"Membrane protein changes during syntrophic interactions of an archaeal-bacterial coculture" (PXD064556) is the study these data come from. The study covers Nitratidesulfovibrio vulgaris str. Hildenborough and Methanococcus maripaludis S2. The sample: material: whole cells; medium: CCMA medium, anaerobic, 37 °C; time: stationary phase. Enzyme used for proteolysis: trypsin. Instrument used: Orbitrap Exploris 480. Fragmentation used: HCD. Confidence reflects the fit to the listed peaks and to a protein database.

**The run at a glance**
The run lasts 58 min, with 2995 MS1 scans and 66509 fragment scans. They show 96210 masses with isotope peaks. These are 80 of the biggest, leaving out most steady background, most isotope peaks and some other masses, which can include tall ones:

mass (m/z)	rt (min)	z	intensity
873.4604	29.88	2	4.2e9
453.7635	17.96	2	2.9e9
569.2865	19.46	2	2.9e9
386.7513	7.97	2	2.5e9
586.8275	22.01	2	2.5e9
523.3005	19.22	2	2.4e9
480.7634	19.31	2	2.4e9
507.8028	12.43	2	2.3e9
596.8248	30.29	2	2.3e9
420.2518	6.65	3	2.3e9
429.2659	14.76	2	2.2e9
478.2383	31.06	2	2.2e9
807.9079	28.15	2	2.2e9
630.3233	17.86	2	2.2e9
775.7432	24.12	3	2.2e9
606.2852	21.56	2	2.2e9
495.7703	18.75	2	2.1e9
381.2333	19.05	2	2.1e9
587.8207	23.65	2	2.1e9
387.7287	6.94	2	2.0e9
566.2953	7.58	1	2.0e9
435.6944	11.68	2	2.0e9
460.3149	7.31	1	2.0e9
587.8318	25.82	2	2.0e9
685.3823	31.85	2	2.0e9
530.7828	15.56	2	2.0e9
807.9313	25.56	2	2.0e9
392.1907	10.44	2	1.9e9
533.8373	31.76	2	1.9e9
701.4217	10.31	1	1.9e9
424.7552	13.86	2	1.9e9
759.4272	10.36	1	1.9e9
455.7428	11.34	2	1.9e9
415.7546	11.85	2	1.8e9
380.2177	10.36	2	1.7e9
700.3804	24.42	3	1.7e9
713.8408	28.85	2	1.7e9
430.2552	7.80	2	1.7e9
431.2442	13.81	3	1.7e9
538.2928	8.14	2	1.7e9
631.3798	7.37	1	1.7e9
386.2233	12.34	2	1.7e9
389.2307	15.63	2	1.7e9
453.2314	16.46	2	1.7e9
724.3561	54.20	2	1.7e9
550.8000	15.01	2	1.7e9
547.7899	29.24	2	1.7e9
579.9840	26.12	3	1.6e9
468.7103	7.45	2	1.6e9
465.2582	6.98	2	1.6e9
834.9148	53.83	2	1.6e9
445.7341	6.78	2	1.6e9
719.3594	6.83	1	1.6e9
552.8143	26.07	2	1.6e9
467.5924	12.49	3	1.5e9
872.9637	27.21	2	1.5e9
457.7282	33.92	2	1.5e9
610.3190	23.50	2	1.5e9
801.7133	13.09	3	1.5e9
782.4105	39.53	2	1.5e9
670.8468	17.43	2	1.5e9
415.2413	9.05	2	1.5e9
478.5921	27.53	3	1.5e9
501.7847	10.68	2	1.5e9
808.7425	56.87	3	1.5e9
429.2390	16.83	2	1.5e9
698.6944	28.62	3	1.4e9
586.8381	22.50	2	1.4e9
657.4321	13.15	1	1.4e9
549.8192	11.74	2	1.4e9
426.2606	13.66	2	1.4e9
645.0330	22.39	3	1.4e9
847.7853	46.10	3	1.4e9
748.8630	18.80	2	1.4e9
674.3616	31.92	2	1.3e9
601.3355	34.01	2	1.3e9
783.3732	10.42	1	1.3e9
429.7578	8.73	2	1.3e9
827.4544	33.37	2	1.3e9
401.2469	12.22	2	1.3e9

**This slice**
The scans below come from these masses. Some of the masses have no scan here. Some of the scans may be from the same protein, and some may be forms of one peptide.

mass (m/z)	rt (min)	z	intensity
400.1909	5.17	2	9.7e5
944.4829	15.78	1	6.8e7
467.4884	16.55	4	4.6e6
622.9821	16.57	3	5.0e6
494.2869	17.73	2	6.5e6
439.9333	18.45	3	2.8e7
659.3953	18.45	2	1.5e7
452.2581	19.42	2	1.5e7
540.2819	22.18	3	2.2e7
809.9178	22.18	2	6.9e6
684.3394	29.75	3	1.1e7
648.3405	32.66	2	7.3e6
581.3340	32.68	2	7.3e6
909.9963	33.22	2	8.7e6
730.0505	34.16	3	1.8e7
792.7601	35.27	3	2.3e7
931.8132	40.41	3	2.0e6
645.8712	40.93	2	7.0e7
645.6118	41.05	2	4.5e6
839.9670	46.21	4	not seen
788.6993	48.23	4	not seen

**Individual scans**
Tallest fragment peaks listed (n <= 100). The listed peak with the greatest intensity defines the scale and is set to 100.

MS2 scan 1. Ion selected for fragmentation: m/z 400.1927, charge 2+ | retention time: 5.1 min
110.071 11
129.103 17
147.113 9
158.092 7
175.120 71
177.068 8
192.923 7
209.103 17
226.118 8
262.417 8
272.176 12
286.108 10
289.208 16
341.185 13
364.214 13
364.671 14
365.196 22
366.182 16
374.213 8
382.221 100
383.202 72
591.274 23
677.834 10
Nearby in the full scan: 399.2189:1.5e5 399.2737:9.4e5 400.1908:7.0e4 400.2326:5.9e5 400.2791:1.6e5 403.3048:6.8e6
Fragment ions: 110.071 (immonium H), 158.092 (y1-NH3), 175.120 (y1), 209.103 (b2), 364.671 (y6++), 591.274 (y5)
Best candidate: AHDEATR 0.65

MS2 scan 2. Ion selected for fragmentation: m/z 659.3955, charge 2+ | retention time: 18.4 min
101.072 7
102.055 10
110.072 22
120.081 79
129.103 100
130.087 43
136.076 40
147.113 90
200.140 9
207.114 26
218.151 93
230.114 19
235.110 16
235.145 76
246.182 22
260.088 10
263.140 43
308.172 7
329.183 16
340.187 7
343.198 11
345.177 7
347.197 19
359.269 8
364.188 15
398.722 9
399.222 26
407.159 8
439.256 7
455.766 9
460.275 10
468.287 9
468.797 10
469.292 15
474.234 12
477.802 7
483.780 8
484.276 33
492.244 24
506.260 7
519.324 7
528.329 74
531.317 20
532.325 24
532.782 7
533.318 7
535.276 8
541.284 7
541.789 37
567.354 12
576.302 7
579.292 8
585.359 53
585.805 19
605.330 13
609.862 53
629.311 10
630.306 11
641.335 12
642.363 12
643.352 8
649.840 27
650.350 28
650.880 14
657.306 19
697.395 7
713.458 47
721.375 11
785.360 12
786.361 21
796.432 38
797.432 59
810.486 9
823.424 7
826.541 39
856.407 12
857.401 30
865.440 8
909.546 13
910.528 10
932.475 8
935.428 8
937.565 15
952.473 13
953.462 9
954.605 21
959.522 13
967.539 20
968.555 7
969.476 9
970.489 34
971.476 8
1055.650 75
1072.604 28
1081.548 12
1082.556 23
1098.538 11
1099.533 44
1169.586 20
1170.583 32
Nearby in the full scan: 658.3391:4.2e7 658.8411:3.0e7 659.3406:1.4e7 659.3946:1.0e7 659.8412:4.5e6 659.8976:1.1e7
Fragment ions: 101.072 (immonium Q), 102.055 (immonium E), 129.103 (y1-H2O), 130.087 (y1-NH3), 136.076 (immonium Y), 147.113 (y1), 235.145 (a2), 246.182 (y2), 263.140 (b2), 340.187 (internal PEI), 343.198 (internal TQL), 359.269 (y3), 364.188 (b3), 439.256 (internal PEIV), 468.797 (y8-H2O++), 469.292 (y8-NH3++), 474.234 (b4-H2O), 477.802 (y8++), 492.244 (b4), 506.260 (internal YTQL), 519.324 (y9-H2O++), 528.329 (y9++), 567.354 (y5-H2O), 585.359 (y5), 605.330 (b5), 609.862 (y10++), 650.880 (parent-NH3++), 713.458 (y6), 826.541 (y7), 937.565 (y8-NH3), 954.605 (y8), 959.522 (b8), 1055.650 (y9), 1072.604 (b9)
Best candidate: VYTQLKPEIVK 0.99

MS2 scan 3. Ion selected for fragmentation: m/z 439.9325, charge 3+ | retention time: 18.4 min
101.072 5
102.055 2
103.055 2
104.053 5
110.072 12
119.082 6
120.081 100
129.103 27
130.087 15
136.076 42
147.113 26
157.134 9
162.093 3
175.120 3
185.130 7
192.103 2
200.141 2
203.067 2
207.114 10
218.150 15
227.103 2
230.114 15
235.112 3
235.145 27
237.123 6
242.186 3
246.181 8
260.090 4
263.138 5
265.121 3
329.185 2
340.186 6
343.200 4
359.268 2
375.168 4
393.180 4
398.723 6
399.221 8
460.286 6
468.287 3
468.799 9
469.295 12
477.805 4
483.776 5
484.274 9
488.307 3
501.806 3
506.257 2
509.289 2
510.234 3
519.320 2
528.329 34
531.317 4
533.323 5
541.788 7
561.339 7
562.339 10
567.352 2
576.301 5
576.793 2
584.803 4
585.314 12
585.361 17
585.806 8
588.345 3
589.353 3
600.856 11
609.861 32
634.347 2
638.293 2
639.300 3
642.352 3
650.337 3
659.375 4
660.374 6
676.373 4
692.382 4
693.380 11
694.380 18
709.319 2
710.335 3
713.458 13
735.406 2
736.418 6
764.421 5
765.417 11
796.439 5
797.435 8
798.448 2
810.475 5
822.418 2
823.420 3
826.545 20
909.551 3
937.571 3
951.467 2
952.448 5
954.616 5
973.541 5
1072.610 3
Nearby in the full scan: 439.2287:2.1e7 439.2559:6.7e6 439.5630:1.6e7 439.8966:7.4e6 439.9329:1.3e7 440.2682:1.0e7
Same neutral mass as scan 2, at another charge and at about the same time. Recurring here: scan 2's y2, y3, y5, y6, y7, y8++, y9++ and y10++.
Fragment ions: 101.072 (immonium Q), 102.055 (immonium E), 129.103 (y1-H2O), 130.087 (y1-NH3), 136.076 (immonium Y), 147.113 (y1), 235.145 (a2), 246.181 (y2), 263.138 (b2), 340.186 (internal PEI), 343.200 (internal TQL), 359.268 (y3), 375.168 (internal YTQ-H2O), 393.180 (internal YTQ), 468.287 (internal LKPE), 468.799 (y8-H2O++), 469.295 (y8-NH3++), 477.805 (y8++), 488.307 (y4), 519.320 (y9-H2O++), 528.329 (y9++), 567.352 (y5-H2O), 585.361 (y5), 600.856 (y10-H2O++), 609.861 (y10++), 713.458 (y6), 826.545 (y7), 937.571 (y8-NH3), 1072.610 (b9)
Best candidate: VYTQLKPEIVK 0.99

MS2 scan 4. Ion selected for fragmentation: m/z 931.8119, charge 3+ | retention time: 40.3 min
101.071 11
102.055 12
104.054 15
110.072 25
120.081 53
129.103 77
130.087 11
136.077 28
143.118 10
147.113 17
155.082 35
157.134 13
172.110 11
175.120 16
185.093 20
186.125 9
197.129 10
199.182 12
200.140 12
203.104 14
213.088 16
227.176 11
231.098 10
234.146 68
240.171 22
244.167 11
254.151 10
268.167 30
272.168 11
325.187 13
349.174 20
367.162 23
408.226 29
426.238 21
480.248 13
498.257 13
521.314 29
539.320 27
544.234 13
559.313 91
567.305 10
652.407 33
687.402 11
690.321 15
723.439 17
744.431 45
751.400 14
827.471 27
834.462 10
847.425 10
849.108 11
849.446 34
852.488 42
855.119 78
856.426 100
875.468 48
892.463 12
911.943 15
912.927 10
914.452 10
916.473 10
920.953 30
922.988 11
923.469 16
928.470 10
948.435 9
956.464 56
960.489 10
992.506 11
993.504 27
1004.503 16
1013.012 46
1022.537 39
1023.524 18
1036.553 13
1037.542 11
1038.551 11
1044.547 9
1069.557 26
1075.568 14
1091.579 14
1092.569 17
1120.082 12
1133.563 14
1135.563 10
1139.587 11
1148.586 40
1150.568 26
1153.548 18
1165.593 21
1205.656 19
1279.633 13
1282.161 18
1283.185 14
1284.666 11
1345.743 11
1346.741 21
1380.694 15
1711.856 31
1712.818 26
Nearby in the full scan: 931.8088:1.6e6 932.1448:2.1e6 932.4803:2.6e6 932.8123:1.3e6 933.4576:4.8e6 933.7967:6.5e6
Fragment ions: 101.071 (immonium Q), 102.055 (a1), 104.054 (immonium M), 120.081 (immonium F), 129.103 (y1-H2O), 130.087 (y1-NH3), 147.113 (y1), 155.082 (internal PG), 185.093 (internal PS), 186.125 (internal GK), 199.182 (internal LI-CO), 203.104 (a2), 213.088 (b2-H2O), 227.176 (internal LI), 231.098 (b2), 234.146 (y2), 268.167 (internal PGL), 325.187 (internal PGLG), 349.174 (y3), 367.162 (b4-H2O), 426.238 (internal PGLGT), 480.248 (b5-H2O), 498.257 (b5), 539.320 (internal PGLGTL), 559.313 (y5), 687.402 (y6), 744.431 (y7), 751.400 (b8-H2O), 847.425 (y15-H2O++), 855.119 (y24+++), 856.426 (y15++), 875.468 (y8), 911.943 (y16-H2O++), 920.953 (y16++), 956.464 (y17++), 1004.503 (y18-NH3++), 1013.012 (y18++), 1022.537 (y9), 1069.557 (y19++), 1120.082 (y20++), 1133.563 (y10-NH3), 1139.587 (y21-H2O++), 1148.586 (y21++), 1279.633 (y11), 1282.161 (y24++), 1380.694 (y12), 1711.856 (y15)
Best candidate: ETPGLGTLIAEPSFTEQFMGKPIDSK 0.99

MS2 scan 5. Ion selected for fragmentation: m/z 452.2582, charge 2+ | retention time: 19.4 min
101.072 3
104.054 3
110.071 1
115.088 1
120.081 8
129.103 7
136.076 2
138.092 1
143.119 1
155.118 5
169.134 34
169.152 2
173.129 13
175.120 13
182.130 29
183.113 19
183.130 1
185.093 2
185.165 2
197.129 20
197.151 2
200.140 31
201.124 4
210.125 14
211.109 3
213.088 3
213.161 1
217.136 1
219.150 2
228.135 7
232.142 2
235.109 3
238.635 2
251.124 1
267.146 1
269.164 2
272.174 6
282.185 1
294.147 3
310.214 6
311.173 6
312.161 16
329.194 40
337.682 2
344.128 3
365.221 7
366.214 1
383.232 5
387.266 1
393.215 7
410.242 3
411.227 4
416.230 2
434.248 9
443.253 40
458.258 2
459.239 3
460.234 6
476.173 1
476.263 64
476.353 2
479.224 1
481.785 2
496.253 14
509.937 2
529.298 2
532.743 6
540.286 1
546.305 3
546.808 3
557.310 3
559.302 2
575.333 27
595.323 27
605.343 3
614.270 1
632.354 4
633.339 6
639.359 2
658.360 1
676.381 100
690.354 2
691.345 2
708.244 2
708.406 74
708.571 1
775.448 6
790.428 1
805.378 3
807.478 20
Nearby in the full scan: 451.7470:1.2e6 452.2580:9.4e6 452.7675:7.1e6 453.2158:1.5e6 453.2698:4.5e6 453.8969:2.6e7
Fragment ions: 101.072 (a1), 120.081 (immonium F), 173.129 (internal VT-CO), 175.120 (y1), 183.113 (internal VT-H2O), 200.140 (a2), 201.124 (internal VT), 210.125 (b2-H2O), 211.109 (b2-NH3), 228.135 (b2), 232.142 (y2), 238.635 (y4++), 311.173 (b3-H2O), 329.194 (y3), 410.242 (b4-H2O), 411.227 (b4-NH3), 443.253 (parent-H2O++), 459.239 (y4-NH3), 476.263 (y4), 557.310 (b5-H2O), 575.333 (y5), 676.381 (y6), 775.448 (y7)
Best candidate: QVTVFPGR 0.99

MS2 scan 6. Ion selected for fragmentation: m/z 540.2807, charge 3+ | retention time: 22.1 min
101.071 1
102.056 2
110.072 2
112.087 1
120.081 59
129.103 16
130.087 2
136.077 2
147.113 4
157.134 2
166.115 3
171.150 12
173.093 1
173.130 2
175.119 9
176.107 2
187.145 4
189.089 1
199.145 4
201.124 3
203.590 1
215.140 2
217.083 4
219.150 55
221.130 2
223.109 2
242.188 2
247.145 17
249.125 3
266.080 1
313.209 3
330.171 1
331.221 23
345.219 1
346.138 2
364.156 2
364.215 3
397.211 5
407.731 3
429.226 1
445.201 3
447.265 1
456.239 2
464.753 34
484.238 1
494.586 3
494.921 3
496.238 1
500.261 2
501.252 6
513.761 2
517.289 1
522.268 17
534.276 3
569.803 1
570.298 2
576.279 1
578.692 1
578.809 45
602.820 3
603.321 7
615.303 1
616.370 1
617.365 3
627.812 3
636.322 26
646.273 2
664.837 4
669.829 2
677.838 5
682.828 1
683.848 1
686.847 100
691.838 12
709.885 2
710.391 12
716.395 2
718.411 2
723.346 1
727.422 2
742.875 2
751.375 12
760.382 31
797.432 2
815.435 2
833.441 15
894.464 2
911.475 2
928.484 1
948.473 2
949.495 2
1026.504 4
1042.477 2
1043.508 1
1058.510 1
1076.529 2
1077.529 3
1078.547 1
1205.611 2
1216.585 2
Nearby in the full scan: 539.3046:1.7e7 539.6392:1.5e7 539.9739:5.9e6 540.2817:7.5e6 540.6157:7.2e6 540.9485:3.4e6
Fragment ions: 112.087 (immonium R-NH3), 120.081 (immonium F), 166.115 (y2++), 175.119 (y1), 189.089 (internal TD-CO), 217.083 (internal TD), 219.150 (a2), 221.130 (internal FT-CO), 247.145 (b2), 249.125 (internal FT), 313.209 (y2-H2O), 331.221 (y2), 364.215 (y6++), 397.211 (internal PIAD), 407.731 (y7++), 429.226 (y3-NH3), 456.239 (y8-NH3++), 464.753 (y8++), 500.261 (y4-NH3), 517.289 (y4), 522.268 (y9++), 534.276 (parent-H2O+++), 569.803 (y10-H2O++), 570.298 (y10-NH3++), 578.809 (y10++), 627.812 (y11-NH3++), 636.322 (y11++), 677.838 (y12-H2O++), 686.847 (y12++), 710.391 (y6-NH3), 727.422 (y6), 751.375 (y13-H2O++), 760.382 (y13++), 797.432 (y7-NH3), 911.475 (y8-NH3), 1026.504 (y9-NH3)
Best candidate: VFTDIDNSPIADRR 0.99

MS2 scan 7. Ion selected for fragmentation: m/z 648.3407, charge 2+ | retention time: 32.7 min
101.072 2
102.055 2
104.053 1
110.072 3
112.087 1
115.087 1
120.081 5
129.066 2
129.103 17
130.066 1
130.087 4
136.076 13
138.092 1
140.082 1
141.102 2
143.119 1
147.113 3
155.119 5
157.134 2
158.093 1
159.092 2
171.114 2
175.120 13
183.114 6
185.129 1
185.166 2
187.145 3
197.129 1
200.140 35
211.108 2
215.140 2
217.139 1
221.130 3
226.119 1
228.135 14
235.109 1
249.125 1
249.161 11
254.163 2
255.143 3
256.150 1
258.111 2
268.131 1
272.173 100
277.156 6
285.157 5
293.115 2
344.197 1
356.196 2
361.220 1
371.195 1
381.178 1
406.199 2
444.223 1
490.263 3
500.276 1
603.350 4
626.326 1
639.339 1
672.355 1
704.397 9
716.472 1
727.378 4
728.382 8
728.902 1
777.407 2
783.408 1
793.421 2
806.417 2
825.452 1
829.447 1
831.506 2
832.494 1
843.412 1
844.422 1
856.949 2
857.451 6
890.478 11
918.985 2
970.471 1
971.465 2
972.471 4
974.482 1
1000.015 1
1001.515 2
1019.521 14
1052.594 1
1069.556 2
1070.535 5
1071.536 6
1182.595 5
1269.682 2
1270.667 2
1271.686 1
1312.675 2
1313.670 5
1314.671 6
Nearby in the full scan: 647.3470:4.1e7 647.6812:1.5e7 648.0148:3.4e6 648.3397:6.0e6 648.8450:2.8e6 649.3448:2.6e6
Fragment ions: 102.055 (immonium E), 112.087 (immonium R-NH3), 136.076 (immonium Y), 158.093 (y1-NH3), 159.092 (immonium W), 175.120 (y1), 249.161 (a2), 277.156 (b2), 344.197 (y3-NH3), 361.220 (y3), 406.199 (b3), 490.263 (y4), 603.350 (y5), 639.339 (parent-H2O++), 704.397 (y6), 806.417 (b6), 890.478 (y7), 1001.515 (y8-H2O), 1019.521 (y8), 1182.595 (y9)
Best candidate: IYEWTLEVSR 0.99

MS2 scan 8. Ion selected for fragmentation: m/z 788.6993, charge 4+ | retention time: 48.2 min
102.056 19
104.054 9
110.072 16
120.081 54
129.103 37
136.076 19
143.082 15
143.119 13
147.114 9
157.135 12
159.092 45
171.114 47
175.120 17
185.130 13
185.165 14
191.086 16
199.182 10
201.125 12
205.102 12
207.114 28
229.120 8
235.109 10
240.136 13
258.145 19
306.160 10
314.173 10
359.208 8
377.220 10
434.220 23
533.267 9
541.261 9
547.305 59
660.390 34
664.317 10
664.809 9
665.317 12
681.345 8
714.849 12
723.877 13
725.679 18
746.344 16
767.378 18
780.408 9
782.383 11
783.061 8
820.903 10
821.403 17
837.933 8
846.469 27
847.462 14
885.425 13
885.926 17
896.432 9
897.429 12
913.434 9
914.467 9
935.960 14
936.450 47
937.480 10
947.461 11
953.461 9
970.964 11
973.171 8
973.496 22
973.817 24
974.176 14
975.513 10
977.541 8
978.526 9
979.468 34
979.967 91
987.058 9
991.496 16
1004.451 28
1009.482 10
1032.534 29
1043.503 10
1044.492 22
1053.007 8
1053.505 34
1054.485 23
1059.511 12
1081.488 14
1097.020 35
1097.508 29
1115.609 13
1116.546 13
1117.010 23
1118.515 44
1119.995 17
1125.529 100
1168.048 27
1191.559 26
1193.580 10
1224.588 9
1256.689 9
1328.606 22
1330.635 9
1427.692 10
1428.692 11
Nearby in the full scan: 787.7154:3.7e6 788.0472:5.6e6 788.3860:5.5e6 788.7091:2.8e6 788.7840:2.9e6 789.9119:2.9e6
Fragment ions: none
Best candidate: none found
Part of the spectrum fits: SMTAEETHLNHRLEEDNVEVIETDLGEWIIQMR [z=5] - 175.120 (y1), 306.160 (y2), 434.220 (y3), 547.305 (y4), 660.390 (y5), 846.469 (y6), 975.513 (y7), 1032.534 (y8)

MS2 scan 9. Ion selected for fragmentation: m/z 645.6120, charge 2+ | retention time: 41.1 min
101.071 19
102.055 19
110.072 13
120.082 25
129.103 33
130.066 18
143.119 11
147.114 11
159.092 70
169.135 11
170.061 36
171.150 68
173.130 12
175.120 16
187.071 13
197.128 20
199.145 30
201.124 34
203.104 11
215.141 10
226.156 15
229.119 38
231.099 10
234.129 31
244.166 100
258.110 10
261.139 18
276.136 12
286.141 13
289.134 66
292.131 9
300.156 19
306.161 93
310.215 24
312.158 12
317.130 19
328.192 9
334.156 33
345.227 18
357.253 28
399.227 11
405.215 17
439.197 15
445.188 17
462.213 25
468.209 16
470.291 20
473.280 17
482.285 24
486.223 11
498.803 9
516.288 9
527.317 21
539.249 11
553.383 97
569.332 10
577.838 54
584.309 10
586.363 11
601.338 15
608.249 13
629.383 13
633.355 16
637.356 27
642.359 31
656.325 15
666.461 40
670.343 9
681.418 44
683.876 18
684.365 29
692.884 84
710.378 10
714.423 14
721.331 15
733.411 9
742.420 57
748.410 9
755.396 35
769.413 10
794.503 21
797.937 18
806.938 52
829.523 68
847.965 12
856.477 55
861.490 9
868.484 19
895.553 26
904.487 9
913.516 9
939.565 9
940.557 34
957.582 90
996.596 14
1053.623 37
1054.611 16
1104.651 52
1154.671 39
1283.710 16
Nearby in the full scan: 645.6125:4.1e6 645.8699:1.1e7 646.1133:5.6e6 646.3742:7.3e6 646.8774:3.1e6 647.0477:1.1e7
Fragment ions: none
Best candidate: no reliable match

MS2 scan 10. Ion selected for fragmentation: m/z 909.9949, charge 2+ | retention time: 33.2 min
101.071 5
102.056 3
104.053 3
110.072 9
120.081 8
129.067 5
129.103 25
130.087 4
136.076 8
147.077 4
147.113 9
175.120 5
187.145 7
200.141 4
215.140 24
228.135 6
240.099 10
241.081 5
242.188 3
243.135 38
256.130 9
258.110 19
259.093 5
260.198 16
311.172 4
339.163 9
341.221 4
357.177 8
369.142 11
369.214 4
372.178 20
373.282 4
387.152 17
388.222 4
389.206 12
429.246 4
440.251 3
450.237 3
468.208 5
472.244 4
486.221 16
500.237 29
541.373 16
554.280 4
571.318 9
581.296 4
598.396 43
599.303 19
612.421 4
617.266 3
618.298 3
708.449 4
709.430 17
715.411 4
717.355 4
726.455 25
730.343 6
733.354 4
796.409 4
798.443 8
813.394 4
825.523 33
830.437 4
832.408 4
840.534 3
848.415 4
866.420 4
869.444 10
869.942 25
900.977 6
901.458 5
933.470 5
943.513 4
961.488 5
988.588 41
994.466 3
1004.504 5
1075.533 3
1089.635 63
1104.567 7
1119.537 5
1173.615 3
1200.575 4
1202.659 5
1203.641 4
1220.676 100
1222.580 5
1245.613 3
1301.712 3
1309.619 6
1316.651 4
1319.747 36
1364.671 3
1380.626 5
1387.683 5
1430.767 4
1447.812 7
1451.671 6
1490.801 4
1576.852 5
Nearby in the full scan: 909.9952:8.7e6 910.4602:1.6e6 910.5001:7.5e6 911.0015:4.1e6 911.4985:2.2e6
Fragment ions: 101.071 (immonium Q), 102.056 (immonium E), 104.053 (immonium M), 129.103 (y1-H2O), 130.087 (y1-NH3), 136.076 (immonium Y), 147.113 (y1), 200.141 (internal QV-CO), 215.140 (a2), 228.135 (internal QV), 240.099 (internal EQ-H2O), 241.081 (internal EE-H2O), 242.188 (y2-H2O), 243.135 (b2), 258.110 (internal EQ), 259.093 (internal EE), 260.198 (y2), 357.177 (internal EQV), 369.142 (internal EEQ-H2O), 372.178 (b3), 373.282 (y3), 387.152 (internal EEQ), 472.244 (a4), 486.221 (internal EEQV), 500.237 (b4), 541.373 (y5), 581.296 (b5-H2O), 598.396 (y6), 599.303 (b5), 709.430 (y7-NH3), 726.455 (y7), 730.343 (b6), 825.523 (y8), 900.977 (parent-H2O++), 988.588 (y9), 994.466 (b8), 1089.635 (y10), 1202.659 (y11-H2O), 1203.641 (y11-NH3), 1220.676 (y11), 1319.747 (y12), 1430.767 (y13-NH3), 1447.812 (y13), 1576.852 (y14)
Best candidate: IEEQVMTYVQGPAILK 0.99

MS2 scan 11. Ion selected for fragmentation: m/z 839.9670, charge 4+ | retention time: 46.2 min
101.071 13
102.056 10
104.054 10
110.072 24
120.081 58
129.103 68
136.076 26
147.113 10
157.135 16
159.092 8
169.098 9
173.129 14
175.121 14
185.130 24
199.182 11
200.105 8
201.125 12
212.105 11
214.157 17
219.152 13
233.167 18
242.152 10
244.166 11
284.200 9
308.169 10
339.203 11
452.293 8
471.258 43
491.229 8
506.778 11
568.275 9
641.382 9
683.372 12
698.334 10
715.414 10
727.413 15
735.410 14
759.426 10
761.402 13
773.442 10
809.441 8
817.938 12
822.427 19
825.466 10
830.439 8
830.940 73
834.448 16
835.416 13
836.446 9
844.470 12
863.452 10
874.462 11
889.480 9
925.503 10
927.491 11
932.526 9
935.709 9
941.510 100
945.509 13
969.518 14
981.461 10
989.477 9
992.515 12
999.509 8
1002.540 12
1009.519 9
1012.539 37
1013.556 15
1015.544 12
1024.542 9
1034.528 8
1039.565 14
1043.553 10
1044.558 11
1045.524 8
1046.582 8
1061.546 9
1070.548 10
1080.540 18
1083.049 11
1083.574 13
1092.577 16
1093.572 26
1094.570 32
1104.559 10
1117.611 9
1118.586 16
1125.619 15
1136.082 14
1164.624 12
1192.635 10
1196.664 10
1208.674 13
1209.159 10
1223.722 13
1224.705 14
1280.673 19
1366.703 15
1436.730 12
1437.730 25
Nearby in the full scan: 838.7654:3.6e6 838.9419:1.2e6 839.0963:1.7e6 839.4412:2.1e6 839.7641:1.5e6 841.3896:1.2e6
Fragment ions: 101.071 (immonium Q), 102.056 (immonium E), 110.072 (immonium H), 120.081 (immonium F), 175.121 (y1), 308.169 (b3), 471.258 (y8++), 491.229 (b9++), 506.778 (y9++), 683.372 (b19+++), 698.334 (b6), 715.414 (y6), 761.402 (b14++), 817.938 (b15++), 844.470 (y7), 941.510 (y8), 981.461 (b9), 1012.539 (y9), 1015.544 (b19-H2O++), 1024.542 (b19++), 1125.619 (y10), 1164.624 (b22-NH3++), 1196.664 (y11), 1208.674 (b23++)
Best candidate: AVHFENPDAVVDKVLGKLDIALAPEQLEAVR 0.90

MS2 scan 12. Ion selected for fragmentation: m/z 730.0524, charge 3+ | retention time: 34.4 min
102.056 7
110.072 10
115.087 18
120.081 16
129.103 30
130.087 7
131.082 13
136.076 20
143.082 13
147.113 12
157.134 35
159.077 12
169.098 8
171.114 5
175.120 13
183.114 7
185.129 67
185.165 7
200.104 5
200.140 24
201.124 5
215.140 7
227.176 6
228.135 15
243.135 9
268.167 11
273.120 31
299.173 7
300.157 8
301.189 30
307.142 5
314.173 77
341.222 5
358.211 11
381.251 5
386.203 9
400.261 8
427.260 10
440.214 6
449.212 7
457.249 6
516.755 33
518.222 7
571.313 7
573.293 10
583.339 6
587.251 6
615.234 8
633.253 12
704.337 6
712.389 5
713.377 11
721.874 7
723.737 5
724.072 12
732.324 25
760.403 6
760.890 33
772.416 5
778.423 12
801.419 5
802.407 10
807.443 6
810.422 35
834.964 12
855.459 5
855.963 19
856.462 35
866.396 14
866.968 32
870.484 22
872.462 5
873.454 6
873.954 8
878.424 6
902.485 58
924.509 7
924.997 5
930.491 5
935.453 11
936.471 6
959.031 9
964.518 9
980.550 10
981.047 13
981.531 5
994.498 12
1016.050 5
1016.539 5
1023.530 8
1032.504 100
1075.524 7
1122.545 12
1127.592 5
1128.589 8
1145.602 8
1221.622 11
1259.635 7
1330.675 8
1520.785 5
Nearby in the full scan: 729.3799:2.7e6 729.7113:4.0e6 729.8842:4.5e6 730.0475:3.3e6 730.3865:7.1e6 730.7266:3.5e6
Fragment ions: none
Best candidate: no reliable match
Part of the spectrum fits: ALELPGFTDDVPGK [z=2] - 147.113 (y1), 185.129 (b2), 301.189 (y3), 314.173 (b3), 878.424 (y8), 935.453 (y9), 1032.504 (y10)

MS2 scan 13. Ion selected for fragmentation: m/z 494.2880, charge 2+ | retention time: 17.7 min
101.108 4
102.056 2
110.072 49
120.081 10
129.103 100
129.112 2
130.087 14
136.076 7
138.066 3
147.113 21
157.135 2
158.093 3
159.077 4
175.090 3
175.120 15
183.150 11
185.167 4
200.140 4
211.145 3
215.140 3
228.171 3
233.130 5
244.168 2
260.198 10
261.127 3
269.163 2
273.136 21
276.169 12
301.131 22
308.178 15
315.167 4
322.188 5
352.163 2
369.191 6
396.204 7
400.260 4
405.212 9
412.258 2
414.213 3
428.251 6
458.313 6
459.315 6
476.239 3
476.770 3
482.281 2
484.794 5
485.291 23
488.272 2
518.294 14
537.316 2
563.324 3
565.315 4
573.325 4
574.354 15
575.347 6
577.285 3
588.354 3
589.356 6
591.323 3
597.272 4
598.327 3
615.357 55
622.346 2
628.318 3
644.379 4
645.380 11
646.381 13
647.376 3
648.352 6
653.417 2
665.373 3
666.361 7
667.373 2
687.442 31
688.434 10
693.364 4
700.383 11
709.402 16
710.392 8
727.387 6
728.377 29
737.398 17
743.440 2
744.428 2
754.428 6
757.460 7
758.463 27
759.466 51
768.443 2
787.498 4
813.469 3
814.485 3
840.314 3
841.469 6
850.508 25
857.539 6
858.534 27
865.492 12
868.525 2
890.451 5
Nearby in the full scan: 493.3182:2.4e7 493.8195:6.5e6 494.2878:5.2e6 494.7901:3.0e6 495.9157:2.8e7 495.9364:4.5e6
Fragment ions: 101.108 (immonium K), 110.072 (immonium H), 129.103 (y1-H2O), 130.087 (y1-NH3), 136.076 (immonium Y), 147.113 (y1), 260.198 (y2), 273.136 (a2), 301.131 (b2), 315.167 (internal LGSG), 396.204 (b3-H2O), 414.213 (b3), 574.354 (y6), 687.442 (y7), 700.383 (a7), 728.377 (b7), 813.469 (a8), 841.469 (b8), 850.508 (y8)
Best candidate: HYLGSGLIK 0.99

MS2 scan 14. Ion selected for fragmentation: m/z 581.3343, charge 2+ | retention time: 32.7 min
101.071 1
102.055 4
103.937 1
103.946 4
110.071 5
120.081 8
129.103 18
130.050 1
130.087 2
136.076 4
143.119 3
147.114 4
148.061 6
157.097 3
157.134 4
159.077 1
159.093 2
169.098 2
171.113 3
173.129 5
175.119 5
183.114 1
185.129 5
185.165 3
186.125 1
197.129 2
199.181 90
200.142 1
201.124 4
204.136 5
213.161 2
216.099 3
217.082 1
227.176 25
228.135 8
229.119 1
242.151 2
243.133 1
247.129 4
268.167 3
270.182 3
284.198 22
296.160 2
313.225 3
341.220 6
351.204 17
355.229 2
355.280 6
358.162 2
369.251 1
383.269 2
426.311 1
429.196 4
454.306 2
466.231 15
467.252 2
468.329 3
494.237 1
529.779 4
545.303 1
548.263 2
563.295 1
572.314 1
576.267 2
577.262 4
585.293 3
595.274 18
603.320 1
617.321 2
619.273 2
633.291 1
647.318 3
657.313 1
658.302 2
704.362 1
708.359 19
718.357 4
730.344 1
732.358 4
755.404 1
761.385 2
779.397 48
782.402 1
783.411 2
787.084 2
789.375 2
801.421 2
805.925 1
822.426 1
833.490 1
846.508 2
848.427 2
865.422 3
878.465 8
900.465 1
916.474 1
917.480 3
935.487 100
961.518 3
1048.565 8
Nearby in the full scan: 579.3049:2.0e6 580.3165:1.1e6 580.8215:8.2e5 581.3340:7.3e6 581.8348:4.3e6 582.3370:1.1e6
Fragment ions: 102.055 (immonium E), 120.081 (immonium F), 129.103 (y1-H2O), 130.087 (y1-NH3), 143.119 (internal IG-CO), 147.114 (y1), 157.097 (internal GV), 157.134 (internal AI-CO), 171.113 (internal IG), 185.129 (internal AI), 186.125 (y2-H2O), 199.181 (a2), 204.136 (y2), 227.176 (b2), 228.135 (internal GVA), 243.133 (internal IE), 270.182 (internal IGV), 284.198 (b3), 341.220 (internal IGVA), 351.204 (y3), 358.162 (internal IED), 383.269 (b4), 426.311 (a5), 429.196 (internal AIED), 454.306 (b5), 466.231 (y4), 577.262 (y5-H2O), 595.274 (y5), 708.359 (y6), 761.385 (y7-H2O), 779.397 (y7), 878.465 (y8), 917.480 (y9-H2O), 935.487 (y9), 1048.565 (y10)
Best candidate: LIGVAIEDFGK 0.99

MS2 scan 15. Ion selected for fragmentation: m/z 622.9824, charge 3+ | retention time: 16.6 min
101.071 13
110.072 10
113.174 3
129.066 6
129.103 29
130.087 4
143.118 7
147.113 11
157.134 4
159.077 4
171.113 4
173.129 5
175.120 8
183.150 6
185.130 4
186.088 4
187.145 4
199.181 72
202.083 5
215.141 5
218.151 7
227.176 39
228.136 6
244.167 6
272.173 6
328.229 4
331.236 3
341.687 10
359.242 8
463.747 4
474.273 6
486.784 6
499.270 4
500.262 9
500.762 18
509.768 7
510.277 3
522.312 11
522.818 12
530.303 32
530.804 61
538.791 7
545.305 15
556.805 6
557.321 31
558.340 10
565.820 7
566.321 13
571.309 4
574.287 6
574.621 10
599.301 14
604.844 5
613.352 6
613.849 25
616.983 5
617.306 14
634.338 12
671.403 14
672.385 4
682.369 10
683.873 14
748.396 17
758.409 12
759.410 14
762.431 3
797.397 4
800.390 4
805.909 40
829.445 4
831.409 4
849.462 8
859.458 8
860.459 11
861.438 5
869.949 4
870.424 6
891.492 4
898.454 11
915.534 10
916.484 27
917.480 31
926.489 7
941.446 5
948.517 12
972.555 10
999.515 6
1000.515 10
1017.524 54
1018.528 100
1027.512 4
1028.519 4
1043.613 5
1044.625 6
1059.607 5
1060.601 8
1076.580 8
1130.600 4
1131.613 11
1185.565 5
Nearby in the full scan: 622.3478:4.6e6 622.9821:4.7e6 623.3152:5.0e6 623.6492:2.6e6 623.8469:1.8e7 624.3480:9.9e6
Fragment ions: 101.071 (a2), 110.072 (immonium H), 129.066 (b2), 175.120 (y1), 341.687 (y6++), 359.242 (y3), 463.747 (y8++), 474.273 (y4), 499.270 (y9++), 545.305 (y5), 599.301 (y16+++), 616.983 (parent-H2O+++), 617.306 (parent-NH3+++), 634.338 (y11++), 682.369 (y6), 683.873 (y12++), 748.396 (y13++), 797.397 (y14-NH3++), 805.909 (y14++), 829.445 (y7), 861.438 (y15-NH3++), 869.949 (y15++), 870.424 (b8), 898.454 (y16++), 926.489 (y8), 941.446 (b9), 1185.565 (b11)
Best candidate: AGQDEVNRAPFHADAIR 0.99
Further peaks fit a co-eluting peptide: ILTGTSNPELAK [z=2] - 147.113 (y1), 218.151 (y2), 227.176 (b2), 331.236 (y3), 758.409 (y7), 859.458 (y8), 916.484 (y9), 1017.524 (y10)

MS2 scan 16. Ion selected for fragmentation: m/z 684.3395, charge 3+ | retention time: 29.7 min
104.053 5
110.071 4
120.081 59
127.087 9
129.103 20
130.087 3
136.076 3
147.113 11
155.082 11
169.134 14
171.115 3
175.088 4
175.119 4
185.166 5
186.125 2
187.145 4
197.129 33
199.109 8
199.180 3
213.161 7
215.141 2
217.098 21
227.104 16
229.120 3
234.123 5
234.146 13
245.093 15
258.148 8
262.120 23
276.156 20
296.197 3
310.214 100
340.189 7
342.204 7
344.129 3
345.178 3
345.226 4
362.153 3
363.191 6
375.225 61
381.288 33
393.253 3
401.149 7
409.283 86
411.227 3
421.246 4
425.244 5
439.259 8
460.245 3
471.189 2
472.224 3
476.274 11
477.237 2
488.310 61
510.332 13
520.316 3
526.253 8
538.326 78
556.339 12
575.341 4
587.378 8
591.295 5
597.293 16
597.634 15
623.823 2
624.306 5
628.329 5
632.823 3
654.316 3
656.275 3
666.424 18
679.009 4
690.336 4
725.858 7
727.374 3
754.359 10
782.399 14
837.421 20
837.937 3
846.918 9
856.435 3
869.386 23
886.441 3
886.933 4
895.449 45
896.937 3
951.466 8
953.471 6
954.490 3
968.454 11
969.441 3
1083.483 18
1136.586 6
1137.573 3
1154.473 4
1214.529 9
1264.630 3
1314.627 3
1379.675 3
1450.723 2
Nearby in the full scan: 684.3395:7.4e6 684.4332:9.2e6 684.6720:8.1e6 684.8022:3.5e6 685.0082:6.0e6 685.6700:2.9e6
Fragment ions: none
Best candidate: no reliable match

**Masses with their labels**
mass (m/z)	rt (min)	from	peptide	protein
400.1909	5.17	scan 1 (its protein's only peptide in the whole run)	AHDEATR (uncertain)	Uncharacterized protein (Q728A0), if the peptide is right (rests on one peptide)
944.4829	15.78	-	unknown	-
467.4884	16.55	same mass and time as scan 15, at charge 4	AGQDEVNRAPFHADAIR	Dienelactone hydrolase (Q728I3)
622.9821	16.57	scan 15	AGQDEVNRAPFHADAIR	Dienelactone hydrolase (Q728I3)
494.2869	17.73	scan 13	HYLGSGLIK	Helicase, RecD/TraA family (Q72DN4)
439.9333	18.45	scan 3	VYTQLKPEIVK	rnfG
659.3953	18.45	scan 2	VYTQLKPEIVK	rnfG
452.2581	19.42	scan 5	QVTVFPGR	rnfG
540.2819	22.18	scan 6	VFTDIDNSPIADRR	rnfG
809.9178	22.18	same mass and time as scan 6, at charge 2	VFTDIDNSPIADRR	rnfG
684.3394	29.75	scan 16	unknown	-
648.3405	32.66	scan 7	IYEWTLEVSR	Dienelactone hydrolase (Q728I3)
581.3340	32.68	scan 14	LIGVAIEDFGK	rnfG
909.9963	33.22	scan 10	IEEQVMTYVQGPAILK	rnfG
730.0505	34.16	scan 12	unknown	-
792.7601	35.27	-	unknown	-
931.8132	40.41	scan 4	ETPGLGTLIAEPSFTEQFMGKPIDSK	rnfG
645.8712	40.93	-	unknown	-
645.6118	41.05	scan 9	unknown	-
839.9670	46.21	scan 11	AVHFENPDAVVDKVLGKLDIALAPEQLEAVR	Helicase, RecD/TraA family (Q72DN4)
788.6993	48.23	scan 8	unknown	-

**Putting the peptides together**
- Scans 2, 3, 4, 5, 6, 10 and 14: 6 peptides of Ion-translocating oxidoreductase complex subunit G (rnfG, Q727R1, Nitratidesulfovibrio vulgaris). These scans cover residues 33-62, 71-78, 83-93, 122-147 and 178-188 of its 191 residues.
- Scans 7 and 15: 2 peptides of Dienelactone hydrolase (DVU_2620, Q728I3, Nitratidesulfovibrio vulgaris). These scans cover residues 55-64 and 253-269 of its 386 residues.
- Scans 11 and 13: 2 peptides of Helicase, RecD/TraA family (DVU_0895, Q72DN4, Nitratidesulfovibrio vulgaris). These scans cover residues 100-108 and 317-347 of its 742 residues.